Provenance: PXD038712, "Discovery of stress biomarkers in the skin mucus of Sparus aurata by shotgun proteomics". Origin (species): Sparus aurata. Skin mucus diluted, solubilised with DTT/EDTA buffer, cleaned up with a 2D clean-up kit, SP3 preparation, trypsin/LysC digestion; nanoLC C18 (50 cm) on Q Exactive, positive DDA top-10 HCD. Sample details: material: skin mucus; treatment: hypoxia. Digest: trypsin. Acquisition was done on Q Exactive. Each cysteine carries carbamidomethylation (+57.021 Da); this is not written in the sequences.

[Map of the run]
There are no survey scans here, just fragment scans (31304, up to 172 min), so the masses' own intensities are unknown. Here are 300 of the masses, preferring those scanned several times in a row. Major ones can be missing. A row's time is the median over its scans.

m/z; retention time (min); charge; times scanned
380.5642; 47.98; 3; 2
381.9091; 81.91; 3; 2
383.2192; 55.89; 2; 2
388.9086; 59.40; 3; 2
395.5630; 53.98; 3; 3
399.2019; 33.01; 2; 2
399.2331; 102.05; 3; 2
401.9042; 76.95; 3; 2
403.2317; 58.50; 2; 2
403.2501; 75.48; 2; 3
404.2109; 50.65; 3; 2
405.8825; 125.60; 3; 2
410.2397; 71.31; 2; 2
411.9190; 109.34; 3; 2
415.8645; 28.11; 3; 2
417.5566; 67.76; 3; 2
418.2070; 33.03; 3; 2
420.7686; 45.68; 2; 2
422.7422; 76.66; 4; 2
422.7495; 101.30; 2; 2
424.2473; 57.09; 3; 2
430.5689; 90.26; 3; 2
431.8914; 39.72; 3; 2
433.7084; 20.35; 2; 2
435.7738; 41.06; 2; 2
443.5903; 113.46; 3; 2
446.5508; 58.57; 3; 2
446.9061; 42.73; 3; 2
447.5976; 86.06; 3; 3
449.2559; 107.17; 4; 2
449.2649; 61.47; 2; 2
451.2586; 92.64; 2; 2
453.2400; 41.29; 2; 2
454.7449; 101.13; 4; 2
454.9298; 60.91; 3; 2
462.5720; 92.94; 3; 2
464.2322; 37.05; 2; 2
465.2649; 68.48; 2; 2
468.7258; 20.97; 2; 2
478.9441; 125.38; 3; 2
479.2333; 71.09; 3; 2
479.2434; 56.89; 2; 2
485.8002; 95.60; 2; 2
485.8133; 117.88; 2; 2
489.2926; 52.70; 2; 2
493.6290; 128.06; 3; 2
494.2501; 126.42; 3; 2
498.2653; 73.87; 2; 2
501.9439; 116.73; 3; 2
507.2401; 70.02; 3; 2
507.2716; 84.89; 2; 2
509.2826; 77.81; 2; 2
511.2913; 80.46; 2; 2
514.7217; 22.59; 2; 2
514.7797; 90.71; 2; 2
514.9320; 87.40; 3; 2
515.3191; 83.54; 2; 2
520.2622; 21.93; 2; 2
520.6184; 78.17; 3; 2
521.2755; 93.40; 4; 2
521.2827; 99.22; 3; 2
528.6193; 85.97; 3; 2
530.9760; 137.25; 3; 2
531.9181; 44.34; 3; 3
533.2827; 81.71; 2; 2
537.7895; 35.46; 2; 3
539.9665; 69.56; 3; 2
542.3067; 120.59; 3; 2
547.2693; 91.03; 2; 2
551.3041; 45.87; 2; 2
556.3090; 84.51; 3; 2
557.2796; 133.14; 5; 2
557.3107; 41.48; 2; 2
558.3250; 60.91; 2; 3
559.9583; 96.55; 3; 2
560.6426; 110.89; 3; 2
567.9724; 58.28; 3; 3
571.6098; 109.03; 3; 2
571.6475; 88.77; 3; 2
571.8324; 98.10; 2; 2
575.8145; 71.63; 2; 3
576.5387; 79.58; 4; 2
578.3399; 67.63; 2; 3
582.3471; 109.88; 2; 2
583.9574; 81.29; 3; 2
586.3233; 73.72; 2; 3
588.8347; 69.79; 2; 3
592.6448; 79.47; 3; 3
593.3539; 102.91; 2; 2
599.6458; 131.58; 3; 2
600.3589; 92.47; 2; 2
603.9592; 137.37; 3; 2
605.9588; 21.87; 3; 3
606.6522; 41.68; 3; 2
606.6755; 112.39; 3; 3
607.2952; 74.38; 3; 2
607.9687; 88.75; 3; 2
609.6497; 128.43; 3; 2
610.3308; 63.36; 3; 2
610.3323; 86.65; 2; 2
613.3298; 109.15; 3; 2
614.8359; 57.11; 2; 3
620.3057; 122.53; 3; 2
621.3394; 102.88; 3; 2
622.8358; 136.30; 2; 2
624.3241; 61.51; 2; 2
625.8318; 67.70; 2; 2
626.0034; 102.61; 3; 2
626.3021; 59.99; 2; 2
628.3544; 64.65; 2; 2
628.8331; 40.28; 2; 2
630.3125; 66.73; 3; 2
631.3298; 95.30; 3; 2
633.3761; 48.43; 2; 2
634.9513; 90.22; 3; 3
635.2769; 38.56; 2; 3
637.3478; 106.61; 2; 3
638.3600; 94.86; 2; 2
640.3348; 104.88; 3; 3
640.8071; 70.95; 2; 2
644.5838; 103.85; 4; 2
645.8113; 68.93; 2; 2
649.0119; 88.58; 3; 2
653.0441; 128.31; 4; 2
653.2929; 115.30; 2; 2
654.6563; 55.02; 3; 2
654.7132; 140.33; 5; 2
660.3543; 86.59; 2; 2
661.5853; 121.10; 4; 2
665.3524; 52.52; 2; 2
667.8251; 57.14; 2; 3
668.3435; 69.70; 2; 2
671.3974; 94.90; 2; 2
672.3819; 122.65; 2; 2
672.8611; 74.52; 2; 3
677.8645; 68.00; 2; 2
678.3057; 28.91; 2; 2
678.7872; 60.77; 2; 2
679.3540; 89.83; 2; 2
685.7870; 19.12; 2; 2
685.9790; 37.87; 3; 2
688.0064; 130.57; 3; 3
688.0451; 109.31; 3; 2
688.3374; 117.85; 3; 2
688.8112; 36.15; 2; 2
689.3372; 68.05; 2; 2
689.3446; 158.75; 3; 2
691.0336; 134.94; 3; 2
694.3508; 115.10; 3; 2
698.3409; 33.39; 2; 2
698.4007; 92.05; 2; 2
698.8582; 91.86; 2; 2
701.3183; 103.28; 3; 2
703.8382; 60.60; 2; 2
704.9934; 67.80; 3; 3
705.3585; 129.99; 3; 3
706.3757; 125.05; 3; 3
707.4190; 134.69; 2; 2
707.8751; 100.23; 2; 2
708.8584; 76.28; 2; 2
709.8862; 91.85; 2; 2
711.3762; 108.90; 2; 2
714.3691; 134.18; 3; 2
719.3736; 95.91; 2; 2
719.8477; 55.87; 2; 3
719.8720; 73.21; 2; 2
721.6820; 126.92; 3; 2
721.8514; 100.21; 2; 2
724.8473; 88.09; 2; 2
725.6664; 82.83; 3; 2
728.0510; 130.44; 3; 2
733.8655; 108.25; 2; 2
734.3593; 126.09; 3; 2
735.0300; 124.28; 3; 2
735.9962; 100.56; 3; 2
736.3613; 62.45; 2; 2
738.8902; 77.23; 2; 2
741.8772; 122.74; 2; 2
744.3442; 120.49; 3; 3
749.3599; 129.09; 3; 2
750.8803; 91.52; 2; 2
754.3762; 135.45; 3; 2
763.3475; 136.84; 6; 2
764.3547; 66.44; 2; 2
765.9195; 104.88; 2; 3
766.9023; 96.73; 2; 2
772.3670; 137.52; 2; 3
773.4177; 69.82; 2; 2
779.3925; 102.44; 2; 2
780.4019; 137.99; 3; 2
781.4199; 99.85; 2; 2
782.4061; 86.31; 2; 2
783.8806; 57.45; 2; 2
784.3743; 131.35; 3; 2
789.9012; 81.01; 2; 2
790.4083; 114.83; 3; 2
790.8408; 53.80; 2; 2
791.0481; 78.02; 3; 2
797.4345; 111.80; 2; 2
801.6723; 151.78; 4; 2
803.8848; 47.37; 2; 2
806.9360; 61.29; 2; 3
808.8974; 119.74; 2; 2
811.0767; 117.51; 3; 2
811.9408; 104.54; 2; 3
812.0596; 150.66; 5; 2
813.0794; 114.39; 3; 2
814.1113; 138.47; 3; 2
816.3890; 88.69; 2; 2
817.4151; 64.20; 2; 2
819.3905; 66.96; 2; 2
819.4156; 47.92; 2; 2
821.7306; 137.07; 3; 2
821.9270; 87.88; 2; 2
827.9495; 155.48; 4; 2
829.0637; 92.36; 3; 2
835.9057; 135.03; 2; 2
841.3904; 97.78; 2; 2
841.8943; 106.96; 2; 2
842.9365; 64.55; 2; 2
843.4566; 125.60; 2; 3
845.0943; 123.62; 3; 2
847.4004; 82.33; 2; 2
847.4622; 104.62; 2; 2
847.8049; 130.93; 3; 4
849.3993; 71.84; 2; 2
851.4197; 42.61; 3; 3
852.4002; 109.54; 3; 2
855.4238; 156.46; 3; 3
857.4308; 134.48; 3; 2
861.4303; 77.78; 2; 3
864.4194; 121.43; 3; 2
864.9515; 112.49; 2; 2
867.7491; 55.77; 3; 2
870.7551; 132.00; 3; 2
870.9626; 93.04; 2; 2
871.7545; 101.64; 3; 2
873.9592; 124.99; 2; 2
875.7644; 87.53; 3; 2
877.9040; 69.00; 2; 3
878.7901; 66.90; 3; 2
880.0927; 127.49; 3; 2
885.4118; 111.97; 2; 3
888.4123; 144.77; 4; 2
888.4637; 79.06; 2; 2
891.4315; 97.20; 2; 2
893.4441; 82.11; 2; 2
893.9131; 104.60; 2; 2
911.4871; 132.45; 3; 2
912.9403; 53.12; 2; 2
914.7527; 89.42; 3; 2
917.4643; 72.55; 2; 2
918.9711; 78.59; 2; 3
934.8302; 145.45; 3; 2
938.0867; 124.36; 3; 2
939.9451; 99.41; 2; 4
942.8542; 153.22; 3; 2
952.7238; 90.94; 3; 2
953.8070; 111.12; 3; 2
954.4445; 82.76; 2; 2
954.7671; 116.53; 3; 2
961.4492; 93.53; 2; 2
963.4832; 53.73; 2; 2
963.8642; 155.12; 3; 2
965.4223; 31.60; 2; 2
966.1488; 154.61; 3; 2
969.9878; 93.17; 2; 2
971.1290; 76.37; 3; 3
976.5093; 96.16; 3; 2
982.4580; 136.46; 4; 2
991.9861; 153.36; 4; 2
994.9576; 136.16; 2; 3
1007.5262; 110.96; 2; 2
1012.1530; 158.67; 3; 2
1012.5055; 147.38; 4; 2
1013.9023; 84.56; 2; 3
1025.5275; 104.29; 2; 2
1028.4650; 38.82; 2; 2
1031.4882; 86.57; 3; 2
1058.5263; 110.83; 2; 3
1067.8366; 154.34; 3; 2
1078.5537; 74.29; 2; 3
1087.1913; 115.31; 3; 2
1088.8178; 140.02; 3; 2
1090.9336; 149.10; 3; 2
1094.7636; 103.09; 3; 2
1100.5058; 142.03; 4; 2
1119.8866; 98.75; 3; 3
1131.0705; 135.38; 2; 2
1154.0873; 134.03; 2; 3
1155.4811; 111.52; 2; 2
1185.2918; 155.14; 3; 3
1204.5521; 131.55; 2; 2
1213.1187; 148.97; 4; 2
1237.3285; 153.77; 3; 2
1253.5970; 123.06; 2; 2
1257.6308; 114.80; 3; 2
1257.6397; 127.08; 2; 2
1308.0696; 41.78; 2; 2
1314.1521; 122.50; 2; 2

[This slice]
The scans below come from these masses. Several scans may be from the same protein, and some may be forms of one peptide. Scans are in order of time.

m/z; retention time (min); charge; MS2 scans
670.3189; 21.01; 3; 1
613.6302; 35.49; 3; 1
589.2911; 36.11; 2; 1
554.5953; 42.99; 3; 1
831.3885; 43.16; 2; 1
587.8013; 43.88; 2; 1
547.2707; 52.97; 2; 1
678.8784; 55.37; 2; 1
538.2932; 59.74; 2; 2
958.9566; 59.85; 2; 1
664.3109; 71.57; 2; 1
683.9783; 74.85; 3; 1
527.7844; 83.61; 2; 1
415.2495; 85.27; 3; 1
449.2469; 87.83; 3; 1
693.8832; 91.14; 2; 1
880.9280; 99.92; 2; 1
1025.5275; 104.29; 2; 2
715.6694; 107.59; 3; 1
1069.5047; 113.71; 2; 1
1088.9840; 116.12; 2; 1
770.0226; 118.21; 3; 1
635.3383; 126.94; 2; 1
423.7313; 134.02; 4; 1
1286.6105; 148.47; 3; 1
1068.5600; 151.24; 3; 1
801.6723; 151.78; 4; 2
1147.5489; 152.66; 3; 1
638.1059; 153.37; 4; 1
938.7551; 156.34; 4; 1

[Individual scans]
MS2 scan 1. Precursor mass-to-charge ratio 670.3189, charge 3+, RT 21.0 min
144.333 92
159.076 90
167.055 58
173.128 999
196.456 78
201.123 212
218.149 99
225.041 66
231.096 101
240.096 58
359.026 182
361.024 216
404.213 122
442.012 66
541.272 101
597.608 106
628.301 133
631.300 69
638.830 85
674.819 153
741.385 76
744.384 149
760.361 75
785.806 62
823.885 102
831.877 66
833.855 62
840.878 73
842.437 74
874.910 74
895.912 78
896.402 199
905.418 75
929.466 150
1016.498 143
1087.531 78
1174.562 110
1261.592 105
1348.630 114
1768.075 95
Suggested sequence: TVQGSSTSSSASSTLSHGEAK
Match confidence: 0.99
Fragment ions: 159.076 internal SA | 173.128 a2 | 201.123 b2 | 218.149 y2 | 404.213 y4 | 541.272 y5 | 628.301 y6 | 631.300 y13^2 | 674.819 y14^2 | 741.385 y7 | 831.877 b18^2 | 840.878 y18^2 | 842.437 y8 | 895.912 y19-H2O^2 | 896.402 b19^2 | 929.466 y9 | 1016.498 y10 | 1087.531 y11 | 1174.562 y12 | 1261.592 y13 | 1348.630 y14

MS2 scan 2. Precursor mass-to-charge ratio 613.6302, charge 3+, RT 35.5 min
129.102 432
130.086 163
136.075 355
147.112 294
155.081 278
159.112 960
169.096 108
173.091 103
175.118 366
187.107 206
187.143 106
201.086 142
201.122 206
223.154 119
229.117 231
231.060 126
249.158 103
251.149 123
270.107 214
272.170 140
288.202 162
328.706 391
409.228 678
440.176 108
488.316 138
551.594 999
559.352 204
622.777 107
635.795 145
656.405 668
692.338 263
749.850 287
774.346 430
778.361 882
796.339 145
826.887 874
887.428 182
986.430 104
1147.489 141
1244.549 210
Suggested sequence: SVPGDIQRPDYSDHPR
Match confidence: 0.99
Fragment ions: 136.075 Imm-Y | 155.081 internal PG | 159.112 a2 | 169.096 b2-H2O | 175.118 y1 | 187.107 b2 | 201.122 internal DI-CO | 229.117 internal DI | 270.107 internal PGD | 272.170 y2 | 409.228 y3 | 551.594 y14^3 | 635.795 y10^2 | 692.338 y11^2 | 749.850 y12^2 | 774.346 y6 | 778.361 y13^2 | 826.887 y14^2 | 986.430 y8

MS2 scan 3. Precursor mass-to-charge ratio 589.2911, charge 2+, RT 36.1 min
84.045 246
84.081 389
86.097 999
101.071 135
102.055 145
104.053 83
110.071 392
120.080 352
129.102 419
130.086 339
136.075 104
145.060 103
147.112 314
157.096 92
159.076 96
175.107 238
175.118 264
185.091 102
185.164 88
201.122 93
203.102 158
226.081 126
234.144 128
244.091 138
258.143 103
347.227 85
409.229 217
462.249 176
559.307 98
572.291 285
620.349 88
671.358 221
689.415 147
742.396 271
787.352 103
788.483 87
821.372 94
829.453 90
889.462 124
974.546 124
Suggested sequence: GSGSFAVYPHR
Match confidence: 0.99
Fragment ions: 110.071 Imm-H | 120.080 Imm-F | 136.075 Imm-Y | 145.060 b2 | 175.118 y1 | 409.229 y3 | 572.291 y4 | 671.358 y5 | 742.396 y6 | 889.462 y7
Likely also present: TTGEVVSGVVTK [z=2] - 147.112 y1 | 203.102 b2 | 347.227 y3 | 689.415 y7 | 788.483 y8 | 974.546 y10

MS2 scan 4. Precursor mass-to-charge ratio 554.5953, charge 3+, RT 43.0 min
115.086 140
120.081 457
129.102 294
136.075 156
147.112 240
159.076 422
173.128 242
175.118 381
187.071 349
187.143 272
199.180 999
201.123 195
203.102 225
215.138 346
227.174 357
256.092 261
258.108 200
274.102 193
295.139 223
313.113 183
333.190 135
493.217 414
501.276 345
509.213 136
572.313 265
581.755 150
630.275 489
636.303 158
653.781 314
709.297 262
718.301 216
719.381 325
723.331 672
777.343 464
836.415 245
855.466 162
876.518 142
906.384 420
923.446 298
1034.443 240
Suggested sequence: ILEGSGAQEFHCSAR
Match confidence: 0.99
Fragment ions: 120.081 Imm-F | 159.076 internal SA | 175.118 y1 | 199.180 a2 | 227.174 b2 | 258.108 internal QE | 333.190 y3 | 493.217 y4 | 509.213 y8-NH3^2 | 581.755 y10^2 | 630.275 y5 | 653.781 y12^2 | 709.297 y13-H2O^2 | 718.301 y13^2 | 777.343 y6 | 906.384 y7 | 1034.443 y8
Likely also present: DASLSTAMGEK [z=2] - 147.112 y1 | 187.071 b2 | 274.102 b3 | 636.303 y6 | 723.331 y7 | 836.415 y8 | 923.446 y9

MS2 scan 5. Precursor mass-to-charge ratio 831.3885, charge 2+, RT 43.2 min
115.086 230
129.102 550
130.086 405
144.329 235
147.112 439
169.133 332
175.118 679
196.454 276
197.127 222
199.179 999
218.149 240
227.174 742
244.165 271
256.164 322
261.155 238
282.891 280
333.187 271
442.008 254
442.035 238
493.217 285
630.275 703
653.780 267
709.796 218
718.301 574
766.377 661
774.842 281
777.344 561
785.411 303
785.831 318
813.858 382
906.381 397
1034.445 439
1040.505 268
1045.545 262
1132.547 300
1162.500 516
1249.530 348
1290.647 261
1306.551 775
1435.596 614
The same neutral mass as scan 4, at another charge and at about the same time. Shared peaks include scan 4's y3, y4, y5, y6, y7, y8, y12^2 and y13^2.
Suggested sequence: ILEGSGAQEFHCSAR
Match confidence: 0.99
Fragment ions: 175.118 y1 | 199.179 a2 | 227.174 b2 | 333.187 y3 | 493.217 y4 | 630.275 y5 | 653.780 y12^2 | 718.301 y13^2 | 774.842 y14^2 | 777.344 y6 | 906.381 y7 | 1034.445 y8 | 1162.500 y10 | 1249.530 y11 | 1306.551 y12 | 1435.596 y13

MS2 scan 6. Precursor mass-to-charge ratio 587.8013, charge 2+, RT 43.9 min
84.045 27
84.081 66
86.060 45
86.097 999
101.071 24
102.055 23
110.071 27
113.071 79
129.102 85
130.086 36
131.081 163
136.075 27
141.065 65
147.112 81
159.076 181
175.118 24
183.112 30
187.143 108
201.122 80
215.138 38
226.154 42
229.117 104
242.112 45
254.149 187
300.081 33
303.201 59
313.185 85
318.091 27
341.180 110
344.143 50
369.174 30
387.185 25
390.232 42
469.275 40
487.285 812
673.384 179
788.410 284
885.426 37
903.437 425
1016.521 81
Suggested sequence: GTLDDSVPSGVK
Match confidence: 0.99
Fragment ions: 84.081 Imm-K-NH3 | 86.097 Imm-L/I | 129.102 y1-H2O | 130.086 y1-NH3 | 131.081 a2 | 141.065 b2-H2O | 147.112 y1 | 159.076 b2 | 187.143 internal TL-CO | 201.122 internal LD-CO | 215.138 internal TL | 229.117 internal LD | 242.112 internal PSG | 254.149 b3-H2O | 300.081 internal DDS-H2O | 303.201 y3 | 318.091 internal DDS | 341.180 internal VPSG | 344.143 internal LDD | 369.174 b4-H2O | 387.185 b4 | 390.232 y4 | 469.275 y5-H2O | 487.285 y5 | 673.384 y7 | 788.410 y8 | 885.426 y9-H2O | 903.437 y9 | 1016.521 y10

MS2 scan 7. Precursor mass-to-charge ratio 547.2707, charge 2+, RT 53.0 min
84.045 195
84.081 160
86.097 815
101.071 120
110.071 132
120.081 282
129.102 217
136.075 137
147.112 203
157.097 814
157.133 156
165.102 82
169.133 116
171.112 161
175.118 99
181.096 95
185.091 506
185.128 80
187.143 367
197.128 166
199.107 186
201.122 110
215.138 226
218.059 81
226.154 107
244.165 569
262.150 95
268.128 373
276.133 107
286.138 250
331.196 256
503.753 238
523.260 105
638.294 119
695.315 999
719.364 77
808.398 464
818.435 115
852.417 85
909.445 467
Suggested sequence: SPTIGCFSPK
Match confidence: 0.99
Fragment ions: 84.081 Imm-K-NH3 | 86.097 Imm-L/I | 120.081 Imm-F | 129.102 y1-H2O | 147.112 y1 | 157.097 a2 | 171.112 internal IG | 181.096 internal PT-H2O | 185.091 b2 | 187.143 internal TI-CO | 197.128 internal TI-H2O | 199.107 internal PT | 215.138 internal TI | 218.059 internal GC | 226.154 y2-H2O | 244.165 y2 | 268.128 b3-H2O | 286.138 b3 | 331.196 y3 | 503.753 y9^2 | 638.294 y5 | 695.315 y6 | 808.398 y7 | 909.445 y8

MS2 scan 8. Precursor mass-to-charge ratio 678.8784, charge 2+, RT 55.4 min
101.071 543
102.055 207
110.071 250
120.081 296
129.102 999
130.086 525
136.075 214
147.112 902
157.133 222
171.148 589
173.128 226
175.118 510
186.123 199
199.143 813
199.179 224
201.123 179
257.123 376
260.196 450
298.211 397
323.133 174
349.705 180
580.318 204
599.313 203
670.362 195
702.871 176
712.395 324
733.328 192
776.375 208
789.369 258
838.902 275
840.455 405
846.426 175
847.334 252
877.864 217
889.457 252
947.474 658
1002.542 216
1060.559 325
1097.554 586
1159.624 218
Suggested sequence: RLEEALQQEIK
Match confidence: 0.99
Fragment ions: 101.071 Imm-Q | 102.055 Imm-E | 129.102 y1-H2O | 130.086 y1-NH3 | 147.112 y1 | 260.196 y2 | 599.313 b5 | 670.362 precursor-NH3^2 | 712.395 b6 | 840.455 b7 | 1097.554 b9

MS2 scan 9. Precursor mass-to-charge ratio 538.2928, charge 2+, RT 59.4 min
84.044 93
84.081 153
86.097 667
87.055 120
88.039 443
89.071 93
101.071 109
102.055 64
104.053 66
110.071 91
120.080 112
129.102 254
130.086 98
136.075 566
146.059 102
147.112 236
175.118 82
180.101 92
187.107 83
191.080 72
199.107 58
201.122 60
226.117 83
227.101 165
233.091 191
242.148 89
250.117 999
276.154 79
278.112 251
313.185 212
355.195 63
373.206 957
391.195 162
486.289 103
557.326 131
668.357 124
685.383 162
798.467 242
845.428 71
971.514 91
Suggested sequence: NYLQALPEK
Match confidence: 0.99
Fragment ions: 84.044 Imm-E-H2O | 84.081 Imm-K-NH3 | 86.097 Imm-L/I | 87.055 a1 | 101.071 Imm-Q | 102.055 Imm-E | 129.102 y1-H2O | 130.086 y1-NH3 | 136.075 Imm-Y | 147.112 y1 | 199.107 internal PE-CO | 227.101 internal PE | 242.148 internal LQ | 250.117 a2 | 276.154 y2 | 278.112 b2 | 313.185 internal LQA | 355.195 y3-H2O | 373.206 y3 | 391.195 b3 | 486.289 y4 | 557.326 y5 | 668.357 y6-NH3 | 685.383 y6 | 798.467 y7

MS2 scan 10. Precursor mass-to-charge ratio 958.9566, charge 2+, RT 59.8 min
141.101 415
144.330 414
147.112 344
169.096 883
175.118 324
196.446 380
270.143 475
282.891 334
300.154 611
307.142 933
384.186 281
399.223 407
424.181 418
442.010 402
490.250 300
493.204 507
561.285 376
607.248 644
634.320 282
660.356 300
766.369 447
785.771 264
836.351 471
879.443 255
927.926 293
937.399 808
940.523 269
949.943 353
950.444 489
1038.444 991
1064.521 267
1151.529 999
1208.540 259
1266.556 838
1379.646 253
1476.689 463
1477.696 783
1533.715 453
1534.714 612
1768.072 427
Suggested sequence: PATNGPLDLTTTQNGECK
Match confidence: 0.99
Fragment ions: 141.101 a2 | 147.112 y1 | 169.096 b2 | 270.143 b3 | 307.142 y2 | 384.186 b4 | 424.181 b5-NH3 | 493.204 y4 | 607.248 y5 | 634.320 b7-NH3 | 766.369 b8 | 836.351 y7 | 937.399 y8 | 949.943 precursor-H2O^2 | 950.444 precursor-NH3^2 | 1038.444 y9 | 1064.521 b11-NH3 | 1151.529 y10 | 1266.556 y11 | 1379.646 y12 | 1476.689 y13 | 1477.696 y13 M+1 | 1533.715 y14 | 1534.714 y14 M+1

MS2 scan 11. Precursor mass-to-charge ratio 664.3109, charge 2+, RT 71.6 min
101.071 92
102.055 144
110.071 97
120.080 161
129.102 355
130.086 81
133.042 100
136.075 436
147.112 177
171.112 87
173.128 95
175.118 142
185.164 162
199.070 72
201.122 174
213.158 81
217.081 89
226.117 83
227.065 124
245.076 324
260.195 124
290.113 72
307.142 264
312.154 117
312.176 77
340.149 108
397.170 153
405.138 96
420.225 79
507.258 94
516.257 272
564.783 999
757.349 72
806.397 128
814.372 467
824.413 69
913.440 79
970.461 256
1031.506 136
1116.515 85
Suggested sequence: EDIGVGSYSICK
Match confidence: 0.99
Fragment ions: 102.055 a1 | 129.102 y1-H2O | 130.086 y1-NH3 | 133.042 Imm-C(cam) | 136.075 Imm-Y | 147.112 y1 | 171.112 internal IG | 173.128 internal SI-CO | 201.122 internal SI | 217.081 a2 | 227.065 b2-H2O | 245.076 b2 | 290.113 y2-NH3 | 307.142 y2 | 340.149 b3-H2O | 397.170 b4-H2O | 420.225 y3 | 507.258 y4 | 757.349 y6 | 814.372 y7 | 913.440 y8 | 970.461 y9

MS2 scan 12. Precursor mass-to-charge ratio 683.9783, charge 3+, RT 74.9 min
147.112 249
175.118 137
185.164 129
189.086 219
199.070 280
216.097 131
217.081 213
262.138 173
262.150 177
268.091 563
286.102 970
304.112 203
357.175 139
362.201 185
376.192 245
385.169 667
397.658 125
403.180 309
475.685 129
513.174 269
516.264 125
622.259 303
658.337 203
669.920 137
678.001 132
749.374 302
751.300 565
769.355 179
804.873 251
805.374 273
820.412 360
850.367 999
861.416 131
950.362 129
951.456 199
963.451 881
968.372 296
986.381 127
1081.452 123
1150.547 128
Suggested sequence: [+42.0106]-MDHSPTTSSLMASSNVTNK
Match confidence: 0.90
Fragment ions: 147.112 y1 | 362.201 y3 | 397.658 b7-H2O^2 | 513.174 b4 | 749.374 y7 | 820.412 y8 | 951.456 y9 | 968.372 b9-H2O | 986.381 b9 | 1081.452 b10-H2O

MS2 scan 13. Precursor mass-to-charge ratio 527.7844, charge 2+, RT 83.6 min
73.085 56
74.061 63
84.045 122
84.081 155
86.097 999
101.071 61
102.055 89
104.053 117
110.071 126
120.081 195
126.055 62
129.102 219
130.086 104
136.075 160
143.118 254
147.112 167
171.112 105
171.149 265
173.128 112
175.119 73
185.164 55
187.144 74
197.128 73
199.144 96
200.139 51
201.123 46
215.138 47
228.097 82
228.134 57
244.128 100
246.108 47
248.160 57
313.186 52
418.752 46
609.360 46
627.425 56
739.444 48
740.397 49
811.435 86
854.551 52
Suggested sequence: SGVAMTFLTK
Match confidence: 0.99
Fragment ions: 74.061 Imm-T | 84.081 Imm-K-NH3 | 86.097 Imm-L/I | 104.053 Imm-M | 120.081 Imm-F | 129.102 y1-H2O | 130.086 y1-NH3 | 143.118 internal VA-CO | 147.112 y1 | 171.112 internal VA | 187.144 internal LT-CO | 197.128 internal LT-H2O | 215.138 internal LT | 228.134 internal GVA | 244.128 b3 | 248.160 y2 | 609.360 y5 | 740.397 y6 | 811.435 y7

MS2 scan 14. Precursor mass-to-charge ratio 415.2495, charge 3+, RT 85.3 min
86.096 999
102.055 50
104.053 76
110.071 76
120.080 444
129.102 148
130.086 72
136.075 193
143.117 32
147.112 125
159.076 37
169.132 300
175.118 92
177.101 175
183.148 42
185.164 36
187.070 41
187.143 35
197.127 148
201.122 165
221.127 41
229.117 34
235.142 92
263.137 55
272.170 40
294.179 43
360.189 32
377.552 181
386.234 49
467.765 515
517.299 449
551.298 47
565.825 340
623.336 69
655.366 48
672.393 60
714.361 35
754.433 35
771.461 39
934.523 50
Suggested sequence: IPVYVMIRPR
Match confidence: 0.99
Fragment ions: 86.096 Imm-L/I | 104.053 Imm-M | 136.075 Imm-Y | 169.132 internal PV-CO | 175.118 y1 | 183.148 a2 | 197.127 internal PV | 235.142 internal VY-CO | 263.137 internal VY | 272.170 y2 | 360.189 internal PVY | 377.552 y9^3 | 386.234 y6^2 | 467.765 y7^2 | 517.299 y8^2 | 565.825 y9^2 | 655.366 y5-NH3 | 672.393 y5 | 754.433 y6-NH3 | 771.461 y6 | 934.523 y7

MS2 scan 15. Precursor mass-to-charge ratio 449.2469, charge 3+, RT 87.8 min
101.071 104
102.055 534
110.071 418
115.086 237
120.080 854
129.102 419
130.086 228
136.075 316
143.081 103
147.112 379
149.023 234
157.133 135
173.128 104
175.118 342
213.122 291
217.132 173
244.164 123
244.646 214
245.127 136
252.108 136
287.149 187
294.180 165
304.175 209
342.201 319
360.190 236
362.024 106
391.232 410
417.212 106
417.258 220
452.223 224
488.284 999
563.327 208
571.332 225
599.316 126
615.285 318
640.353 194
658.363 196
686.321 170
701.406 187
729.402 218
Suggested sequence: FRLPGSAEPPFK
Match confidence: 0.99
Fragment ions: 102.055 Imm-E | 120.080 Imm-F | 129.102 y1-H2O | 130.086 y1-NH3 | 147.112 y1 | 217.132 internal PF-CO | 244.646 y4^2 | 245.127 internal PF | 287.149 b2-NH3 | 294.180 y2 | 304.175 b2 | 391.232 y3 | 417.258 b3 | 488.284 y4 | 571.332 b5 | 599.316 y5-H2O | 640.353 b6-H2O | 658.363 b6 | 701.406 a7 | 729.402 b7

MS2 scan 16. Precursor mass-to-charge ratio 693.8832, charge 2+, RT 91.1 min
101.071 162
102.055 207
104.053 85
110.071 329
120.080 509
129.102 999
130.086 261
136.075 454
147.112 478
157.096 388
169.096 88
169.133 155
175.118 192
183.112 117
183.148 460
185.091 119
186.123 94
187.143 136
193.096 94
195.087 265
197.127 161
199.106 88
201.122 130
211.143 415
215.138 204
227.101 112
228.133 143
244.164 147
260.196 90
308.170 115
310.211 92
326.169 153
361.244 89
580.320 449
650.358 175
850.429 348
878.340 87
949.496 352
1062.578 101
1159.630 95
Suggested sequence: VGAPLVCSEITLK
Match confidence: 0.90
Fragment ions: 102.055 Imm-E | 129.102 a2 | 130.086 y1-NH3 | 147.112 y1 | 157.096 b2 | 169.096 internal AP | 183.148 internal PL-CO | 187.143 internal IT-CO | 197.127 internal IT-H2O | 211.143 internal PL | 215.138 internal IT | 228.133 b3 | 260.196 y2 | 310.211 internal PLV | 361.244 y3 | 580.320 y10^2 | 850.429 y7 | 949.496 y8 | 1062.578 y9 | 1159.630 y10

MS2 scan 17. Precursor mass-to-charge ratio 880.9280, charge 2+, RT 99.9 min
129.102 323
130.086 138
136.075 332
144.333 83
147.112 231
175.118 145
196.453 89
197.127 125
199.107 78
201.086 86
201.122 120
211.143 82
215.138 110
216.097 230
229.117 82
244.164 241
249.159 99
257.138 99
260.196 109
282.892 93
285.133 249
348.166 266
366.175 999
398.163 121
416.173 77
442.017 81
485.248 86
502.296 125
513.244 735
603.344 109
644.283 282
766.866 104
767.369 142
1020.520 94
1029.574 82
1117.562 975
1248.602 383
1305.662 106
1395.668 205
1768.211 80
Suggested sequence: DIHFMPCSGLTGANLK
Match confidence: 0.99
Fragment ions: 129.102 y1-H2O | 130.086 y1-NH3 | 147.112 y1 | 197.127 internal LT-H2O | 201.122 a2 | 215.138 internal LT | 229.117 b2 | 257.138 internal HF-CO | 260.196 y2 | 285.133 internal HF | 348.166 b3-H2O | 366.175 b3 | 416.173 internal HFM | 485.248 a4 | 502.296 y5 | 513.244 b4 | 603.344 y6 | 644.283 b5 | 766.866 y14^2 | 767.369 y14^2 M+1 | 1117.562 y11 | 1248.602 y12 | 1395.668 y13

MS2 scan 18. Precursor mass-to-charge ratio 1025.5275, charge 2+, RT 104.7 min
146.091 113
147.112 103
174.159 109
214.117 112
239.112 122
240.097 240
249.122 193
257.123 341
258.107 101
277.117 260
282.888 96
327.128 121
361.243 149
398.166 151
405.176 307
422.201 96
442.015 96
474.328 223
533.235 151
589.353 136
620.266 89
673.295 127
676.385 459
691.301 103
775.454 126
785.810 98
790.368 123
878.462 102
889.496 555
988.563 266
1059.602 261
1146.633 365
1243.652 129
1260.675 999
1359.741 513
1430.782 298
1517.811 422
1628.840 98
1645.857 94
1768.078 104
Suggested sequence: FEQQSAVNSAVNVSDLTLK
Match confidence: 0.99
Fragment ions: 147.112 y1 | 214.117 internal VN | 240.097 internal EQ-H2O | 249.122 a2 | 257.123 internal QQ | 258.107 internal EQ | 277.117 b2 | 361.243 y3 | 405.176 b3 | 474.328 y4 | 533.235 b4 | 589.353 y5 | 620.266 b5 | 673.295 b6-H2O | 676.385 y6 | 691.301 b6 | 775.454 y7 | 790.368 b7 | 878.462 y17-H2O^2 | 889.496 y8 | 988.563 y9 | 1059.602 y10 | 1146.633 y11 | 1243.652 y12-NH3 | 1260.675 y12 | 1359.741 y13 | 1430.782 y14 | 1517.811 y15 | 1628.840 y16-NH3 | 1645.857 y16

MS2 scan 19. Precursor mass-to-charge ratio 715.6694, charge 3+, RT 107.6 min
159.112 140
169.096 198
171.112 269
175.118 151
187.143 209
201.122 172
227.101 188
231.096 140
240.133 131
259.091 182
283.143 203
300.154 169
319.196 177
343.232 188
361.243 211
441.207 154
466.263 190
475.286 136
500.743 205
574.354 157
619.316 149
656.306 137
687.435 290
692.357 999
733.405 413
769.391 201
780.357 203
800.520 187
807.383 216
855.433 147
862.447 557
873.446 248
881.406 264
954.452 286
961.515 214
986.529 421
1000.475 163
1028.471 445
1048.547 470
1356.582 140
Suggested sequence: PAAGRPDDTFYFDPEFTAK
Match confidence: 0.99
Fragment ions: 169.096 b2 | 201.122 y2-NH3 | 240.133 b3 | 319.196 y3 | 441.207 b9^2 | 466.263 y4 | 692.357 y6 | 780.357 b8 | 807.383 y7 | 881.406 b9 | 954.452 y8 | 1000.475 a10 | 1028.471 b10

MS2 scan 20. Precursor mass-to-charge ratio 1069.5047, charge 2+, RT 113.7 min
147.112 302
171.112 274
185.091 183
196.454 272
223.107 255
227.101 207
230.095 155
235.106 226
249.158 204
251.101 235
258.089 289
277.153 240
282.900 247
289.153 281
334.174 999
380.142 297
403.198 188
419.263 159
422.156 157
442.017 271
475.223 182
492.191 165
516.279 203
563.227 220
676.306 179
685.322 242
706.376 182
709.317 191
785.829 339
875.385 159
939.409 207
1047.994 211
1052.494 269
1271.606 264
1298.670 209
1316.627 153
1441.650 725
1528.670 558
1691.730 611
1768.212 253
Suggested sequence: VAYIYSPEYIETCDSLSK
Match confidence: 0.99
Fragment ions: 147.112 y1 | 171.112 b2 | 334.174 b3 | 709.317 y6 | 939.409 y8 | 1052.494 y9 | 1441.650 y12 | 1528.670 y13 | 1691.730 y14

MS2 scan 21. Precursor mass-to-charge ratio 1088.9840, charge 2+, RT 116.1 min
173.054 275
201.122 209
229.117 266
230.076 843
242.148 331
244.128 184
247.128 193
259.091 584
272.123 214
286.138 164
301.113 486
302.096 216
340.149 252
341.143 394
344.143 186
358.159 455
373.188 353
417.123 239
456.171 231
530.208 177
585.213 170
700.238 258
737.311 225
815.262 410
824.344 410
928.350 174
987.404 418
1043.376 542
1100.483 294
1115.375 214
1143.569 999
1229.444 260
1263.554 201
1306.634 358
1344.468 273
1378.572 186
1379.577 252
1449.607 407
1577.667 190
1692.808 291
Suggested sequence: EEVLEQADYLYSCAETEK
Match confidence: 0.99
Fragment ions: 259.091 b2 | 340.149 b3-H2O | 358.159 b3 | 737.311 y6 | 824.344 y7 | 987.404 y8 | 1100.483 y9 | 1263.554 y10 | 1378.572 y11 | 1379.577 y11 M+1 | 1449.607 y12 | 1577.667 y13

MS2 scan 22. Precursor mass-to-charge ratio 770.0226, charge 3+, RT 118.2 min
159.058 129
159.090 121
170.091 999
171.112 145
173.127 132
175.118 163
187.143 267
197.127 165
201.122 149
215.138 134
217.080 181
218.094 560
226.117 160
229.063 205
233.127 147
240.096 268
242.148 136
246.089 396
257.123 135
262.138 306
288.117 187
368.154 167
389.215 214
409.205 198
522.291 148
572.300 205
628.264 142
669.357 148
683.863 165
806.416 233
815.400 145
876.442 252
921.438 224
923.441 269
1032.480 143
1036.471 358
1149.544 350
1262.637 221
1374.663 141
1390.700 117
Suggested sequence: no peptide assigned

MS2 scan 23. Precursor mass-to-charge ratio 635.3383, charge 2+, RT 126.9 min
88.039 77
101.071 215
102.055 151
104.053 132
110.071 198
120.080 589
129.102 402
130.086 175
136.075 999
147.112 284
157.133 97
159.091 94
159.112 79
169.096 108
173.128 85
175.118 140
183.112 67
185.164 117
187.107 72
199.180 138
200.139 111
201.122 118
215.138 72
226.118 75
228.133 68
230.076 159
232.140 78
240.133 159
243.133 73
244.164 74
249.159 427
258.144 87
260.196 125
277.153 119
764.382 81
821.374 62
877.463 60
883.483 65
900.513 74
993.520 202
Suggested sequence: YLGSVLEFVDK
Match confidence: 0.60
Fragment ions: 88.039 Imm-D | 102.055 Imm-E | 120.080 Imm-F | 129.102 y1-H2O | 130.086 y1-NH3 | 136.075 Imm-Y | 147.112 y1 | 159.112 internal SV-CO | 169.096 internal SV-H2O | 187.107 internal SV | 215.138 internal LE-CO | 240.133 internal LGS-H2O | 243.133 internal LE | 249.159 a2 | 258.144 internal LGS | 277.153 b2 | 993.520 y9

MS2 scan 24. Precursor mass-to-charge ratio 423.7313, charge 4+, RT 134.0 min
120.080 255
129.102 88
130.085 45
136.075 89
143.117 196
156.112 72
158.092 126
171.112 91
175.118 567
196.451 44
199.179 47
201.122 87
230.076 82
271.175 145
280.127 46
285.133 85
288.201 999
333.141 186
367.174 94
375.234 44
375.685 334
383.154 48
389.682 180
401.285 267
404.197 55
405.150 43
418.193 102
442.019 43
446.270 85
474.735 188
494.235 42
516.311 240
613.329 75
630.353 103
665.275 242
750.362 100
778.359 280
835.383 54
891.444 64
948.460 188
Suggested sequence: FHHENIIGINDILR at M+1
Match confidence: 0.99
Fragment ions: 120.080 Imm-F | 143.117 internal IG-CO | 158.092 y1-NH3 | 171.112 internal IG | 175.118 y1 | 230.076 internal ND | 271.175 y2-NH3 | 285.133 b2 | 288.201 y2 | 333.141 b5^2 | 389.682 b6^2 | 401.285 y3 | 474.735 b8^2 | 494.235 internal HENI | 516.311 y4 | 613.329 y5-NH3 | 630.353 y5 | 665.275 b5 | 750.362 a6 | 778.359 b6 | 891.444 b7 | 948.460 b8

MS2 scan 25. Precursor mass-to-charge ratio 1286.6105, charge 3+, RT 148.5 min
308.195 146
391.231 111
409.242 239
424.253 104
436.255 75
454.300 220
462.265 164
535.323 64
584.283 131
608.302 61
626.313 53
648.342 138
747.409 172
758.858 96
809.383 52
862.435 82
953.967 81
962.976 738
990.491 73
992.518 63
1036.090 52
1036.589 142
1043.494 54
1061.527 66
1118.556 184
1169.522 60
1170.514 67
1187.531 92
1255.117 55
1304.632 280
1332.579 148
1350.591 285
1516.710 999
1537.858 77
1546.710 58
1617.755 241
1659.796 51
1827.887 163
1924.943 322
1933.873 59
Suggested sequence: none found

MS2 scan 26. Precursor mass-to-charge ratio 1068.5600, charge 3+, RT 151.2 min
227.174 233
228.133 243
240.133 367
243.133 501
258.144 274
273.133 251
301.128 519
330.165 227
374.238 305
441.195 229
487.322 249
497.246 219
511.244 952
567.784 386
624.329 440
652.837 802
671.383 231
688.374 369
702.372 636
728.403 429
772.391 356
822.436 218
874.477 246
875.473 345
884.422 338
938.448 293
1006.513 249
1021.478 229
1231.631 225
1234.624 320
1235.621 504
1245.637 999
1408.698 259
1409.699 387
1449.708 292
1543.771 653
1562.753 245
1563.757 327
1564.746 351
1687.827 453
Suggested sequence: HYLDQLNHILGVLGSPSQEDLNCIINLK
Match confidence: 0.90
Fragment ions: 227.174 internal IL | 228.133 internal LN | 240.133 internal LGS-H2O | 258.144 internal LGS | 273.133 a2 | 301.128 b2 | 374.238 y3 | 487.322 y4 | 511.244 b8^2 | 567.784 b9^2 | 624.329 b10^2 | 652.837 b11^2 | 702.372 b12^2 | 772.391 y13^2 | 874.477 y7 | 884.422 b7 | 1021.478 b8 | 1231.631 y10 | 1543.771 y13 | 1687.827 y15

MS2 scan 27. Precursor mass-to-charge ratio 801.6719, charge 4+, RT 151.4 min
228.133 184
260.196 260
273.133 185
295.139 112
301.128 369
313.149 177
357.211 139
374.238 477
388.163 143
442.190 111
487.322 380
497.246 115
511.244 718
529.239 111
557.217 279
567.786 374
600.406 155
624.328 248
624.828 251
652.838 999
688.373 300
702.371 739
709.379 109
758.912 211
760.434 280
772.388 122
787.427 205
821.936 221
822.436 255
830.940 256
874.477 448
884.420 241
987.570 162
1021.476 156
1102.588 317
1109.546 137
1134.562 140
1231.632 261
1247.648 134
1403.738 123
Same neutral mass as scan 26, at another charge and at about the same time. Recurring here: that scan's b10^2, b11^2, b12^2, y3, y4, y7, y10 and y13^2.
Suggested sequence: HYLDQLNHILGVLGSPSQEDLNCIINLK
Match confidence: 0.99
Fragment ions: 228.133 internal LN | 260.196 y2 | 273.133 a2 | 295.139 internal PSQ-H2O | 301.128 b2 | 313.149 internal PSQ | 357.211 y3-NH3 | 374.238 y3 | 388.163 internal LNC | 442.190 internal PSQE | 487.322 y4 | 511.244 b8^2 | 529.239 b4 | 557.217 internal PSQED | 567.786 b9^2 | 600.406 y5 | 624.328 b10^2 | 624.828 b10^2 M+1 | 652.838 b11^2 | 702.371 b12^2 | 758.912 b13^2 | 760.434 y6 | 772.388 y13^2 | 787.427 b14^2 | 821.936 b15-H2O^2 | 822.436 b15-H2O^2 M+1 | 830.940 b15^2 | 874.477 y7 | 884.420 b7 | 987.570 y8 | 1021.476 b8 | 1102.588 y9 | 1134.562 b9 | 1231.632 y10 | 1247.648 b10 | 1403.738 b12

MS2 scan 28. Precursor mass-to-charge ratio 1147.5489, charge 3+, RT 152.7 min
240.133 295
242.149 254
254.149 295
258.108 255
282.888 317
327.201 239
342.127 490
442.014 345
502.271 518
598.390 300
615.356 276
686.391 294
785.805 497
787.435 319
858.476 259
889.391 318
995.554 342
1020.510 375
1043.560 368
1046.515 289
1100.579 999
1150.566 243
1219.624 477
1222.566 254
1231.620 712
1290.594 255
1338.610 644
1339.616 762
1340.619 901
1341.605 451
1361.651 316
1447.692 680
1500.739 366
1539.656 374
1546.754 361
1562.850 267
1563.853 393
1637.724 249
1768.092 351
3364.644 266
Suggested sequence: FFGGHLWEQSEGYVGTVVSEMGGQATALGGGVGR
Match confidence: 0.90
Fragment ions: 242.149 internal ALG | 502.271 y6 | 615.356 y7 | 686.391 y8 | 787.435 y9 | 858.476 y10 | 889.391 b16-H2O^2 | 1043.560 y12 | 1100.579 y13 | 1231.620 y14 | 1447.692 y16 | 1546.754 y17 | 1637.724 b14

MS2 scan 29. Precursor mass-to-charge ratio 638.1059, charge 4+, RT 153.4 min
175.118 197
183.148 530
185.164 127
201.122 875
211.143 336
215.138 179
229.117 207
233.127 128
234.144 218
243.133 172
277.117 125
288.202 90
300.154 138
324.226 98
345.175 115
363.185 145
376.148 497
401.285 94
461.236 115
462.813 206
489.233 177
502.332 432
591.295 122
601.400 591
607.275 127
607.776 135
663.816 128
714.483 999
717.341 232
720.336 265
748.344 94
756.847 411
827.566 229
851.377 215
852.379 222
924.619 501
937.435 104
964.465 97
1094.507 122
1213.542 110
Suggested sequence: EDHAKQEVFELEGIPILVTLLR
Match confidence: 0.99
Fragment ions: 175.118 y1 | 183.148 internal IP-CO | 201.122 internal VT | 211.143 internal IP | 215.138 internal TL | 229.117 internal EV | 243.133 internal EL | 277.117 internal FE | 288.202 y2 | 300.154 internal LEG | 324.226 internal IPI | 401.285 y3 | 462.813 y8^2 | 502.332 y4 | 601.400 y5 | 607.275 b10^2 | 607.776 b10^2 M+1 | 663.816 b11^2 | 714.483 y6 | 756.847 b13^2 | 827.566 y7 | 924.619 y8 | 937.435 b8 | 1213.542 b10

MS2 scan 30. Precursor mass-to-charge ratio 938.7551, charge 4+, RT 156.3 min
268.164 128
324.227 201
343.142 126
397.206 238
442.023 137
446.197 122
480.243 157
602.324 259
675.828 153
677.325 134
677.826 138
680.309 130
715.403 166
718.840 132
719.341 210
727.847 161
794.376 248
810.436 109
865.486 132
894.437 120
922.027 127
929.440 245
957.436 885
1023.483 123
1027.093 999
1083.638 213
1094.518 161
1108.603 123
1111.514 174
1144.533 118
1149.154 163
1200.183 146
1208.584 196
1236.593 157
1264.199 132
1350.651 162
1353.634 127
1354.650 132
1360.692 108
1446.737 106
Suggested sequence: no reliable match

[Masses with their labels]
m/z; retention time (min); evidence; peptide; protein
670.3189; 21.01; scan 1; TVQGSSTSSSASSTLSHGEAK; dip2bb
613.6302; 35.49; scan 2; SVPGDIQRPDYSDHPR; METAP1
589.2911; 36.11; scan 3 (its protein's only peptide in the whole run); GSGSFAVYPHR; Complement C3-like (A0A671YQN5) (rests on one peptide)
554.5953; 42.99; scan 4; ILEGSGAQEFHCSAR; CUTC
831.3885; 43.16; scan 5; ILEGSGAQEFHCSAR; CUTC
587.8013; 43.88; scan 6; GTLDDSVPSGVK; PKP1
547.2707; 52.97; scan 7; SPTIGCFSPK; PKP1
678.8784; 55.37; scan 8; RLEEALQQEIK; DEF6
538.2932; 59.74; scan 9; NYLQALPEK; MAPK3
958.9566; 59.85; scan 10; PATNGPLDLTTTQNGECK; CLUH
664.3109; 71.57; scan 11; EDIGVGSYSICK; RPS6KA3
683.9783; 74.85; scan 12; [+42.0106]-MDHSPTTSSLMASSNVTNK; Heterogeneous nuclear ribonucleoprotein C (A0A671WNG3)
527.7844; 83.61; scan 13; SGVAMTFLTK; DDX23
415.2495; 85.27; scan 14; IPVYVMIRPR; CUTC
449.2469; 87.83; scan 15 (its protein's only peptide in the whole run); FRLPGSAEPPFK; LAMTOR4 (rests on one peptide)
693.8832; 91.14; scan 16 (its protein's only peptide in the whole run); VGAPLVCSEITLK; ACSL3 (rests on one peptide)
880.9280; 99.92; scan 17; DIHFMPCSGLTGANLK; gspt1l
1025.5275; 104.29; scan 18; FEQQSAVNSAVNVSDLTLK; PKP1
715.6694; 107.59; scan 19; PAAGRPDDTFYFDPEFTAK; RPS6KA3
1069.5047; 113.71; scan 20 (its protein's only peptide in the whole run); VAYIYSPEYIETCDSLSK; HDAC8 (rests on one peptide)
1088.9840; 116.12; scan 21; EEVLEQADYLYSCAETEK; rmdn1
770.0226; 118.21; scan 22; unassigned; -
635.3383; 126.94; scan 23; YLGSVLEFVDK (uncertain); CLUH, if the peptide is right
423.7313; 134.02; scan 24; FHHENIIGINDILR at M+1; MAPK3
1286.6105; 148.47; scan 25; unassigned; -
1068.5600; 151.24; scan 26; HYLDQLNHILGVLGSPSQEDLNCIINLK; MAPK3
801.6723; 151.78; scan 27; HYLDQLNHILGVLGSPSQEDLNCIINLK; MAPK3
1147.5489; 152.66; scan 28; FFGGHLWEQSEGYVGTVVSEMGGQATALGGGVGR; si:ch73-54f23.2
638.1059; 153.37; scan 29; EDHAKQEVFELEGIPILVTLLR; PKP1
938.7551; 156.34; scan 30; unassigned; -

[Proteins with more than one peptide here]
- Scans 4, 5 and 14: 2 peptides of Copper homeostasis protein cutC homolog (CUTC, A0A671YE60). These scans cover residues 55-64 and 191-205 of its 251 residues.
- Scans 6, 7, 18 and 29: 4 peptides of Plakophilin 1 (PKP1, A0A671YI06). These scans cover residues 231-249, 277-298, 487-496 and 511-522 of its 727 residues.
- Scans 9, 24, 26 and 27: 3 peptides of Mitogen-activated protein kinase (MAPK3, A0A671UCI2). These scans cover residues 108-121, 262-289 and 292-300 of its 394 residues.
- Scans 11 and 19: 2 peptides of Ribosomal protein S6 kinase (RPS6KA3, A0A671X2C1). These scans cover residues 350-368 and 425-436 of its 739 residues.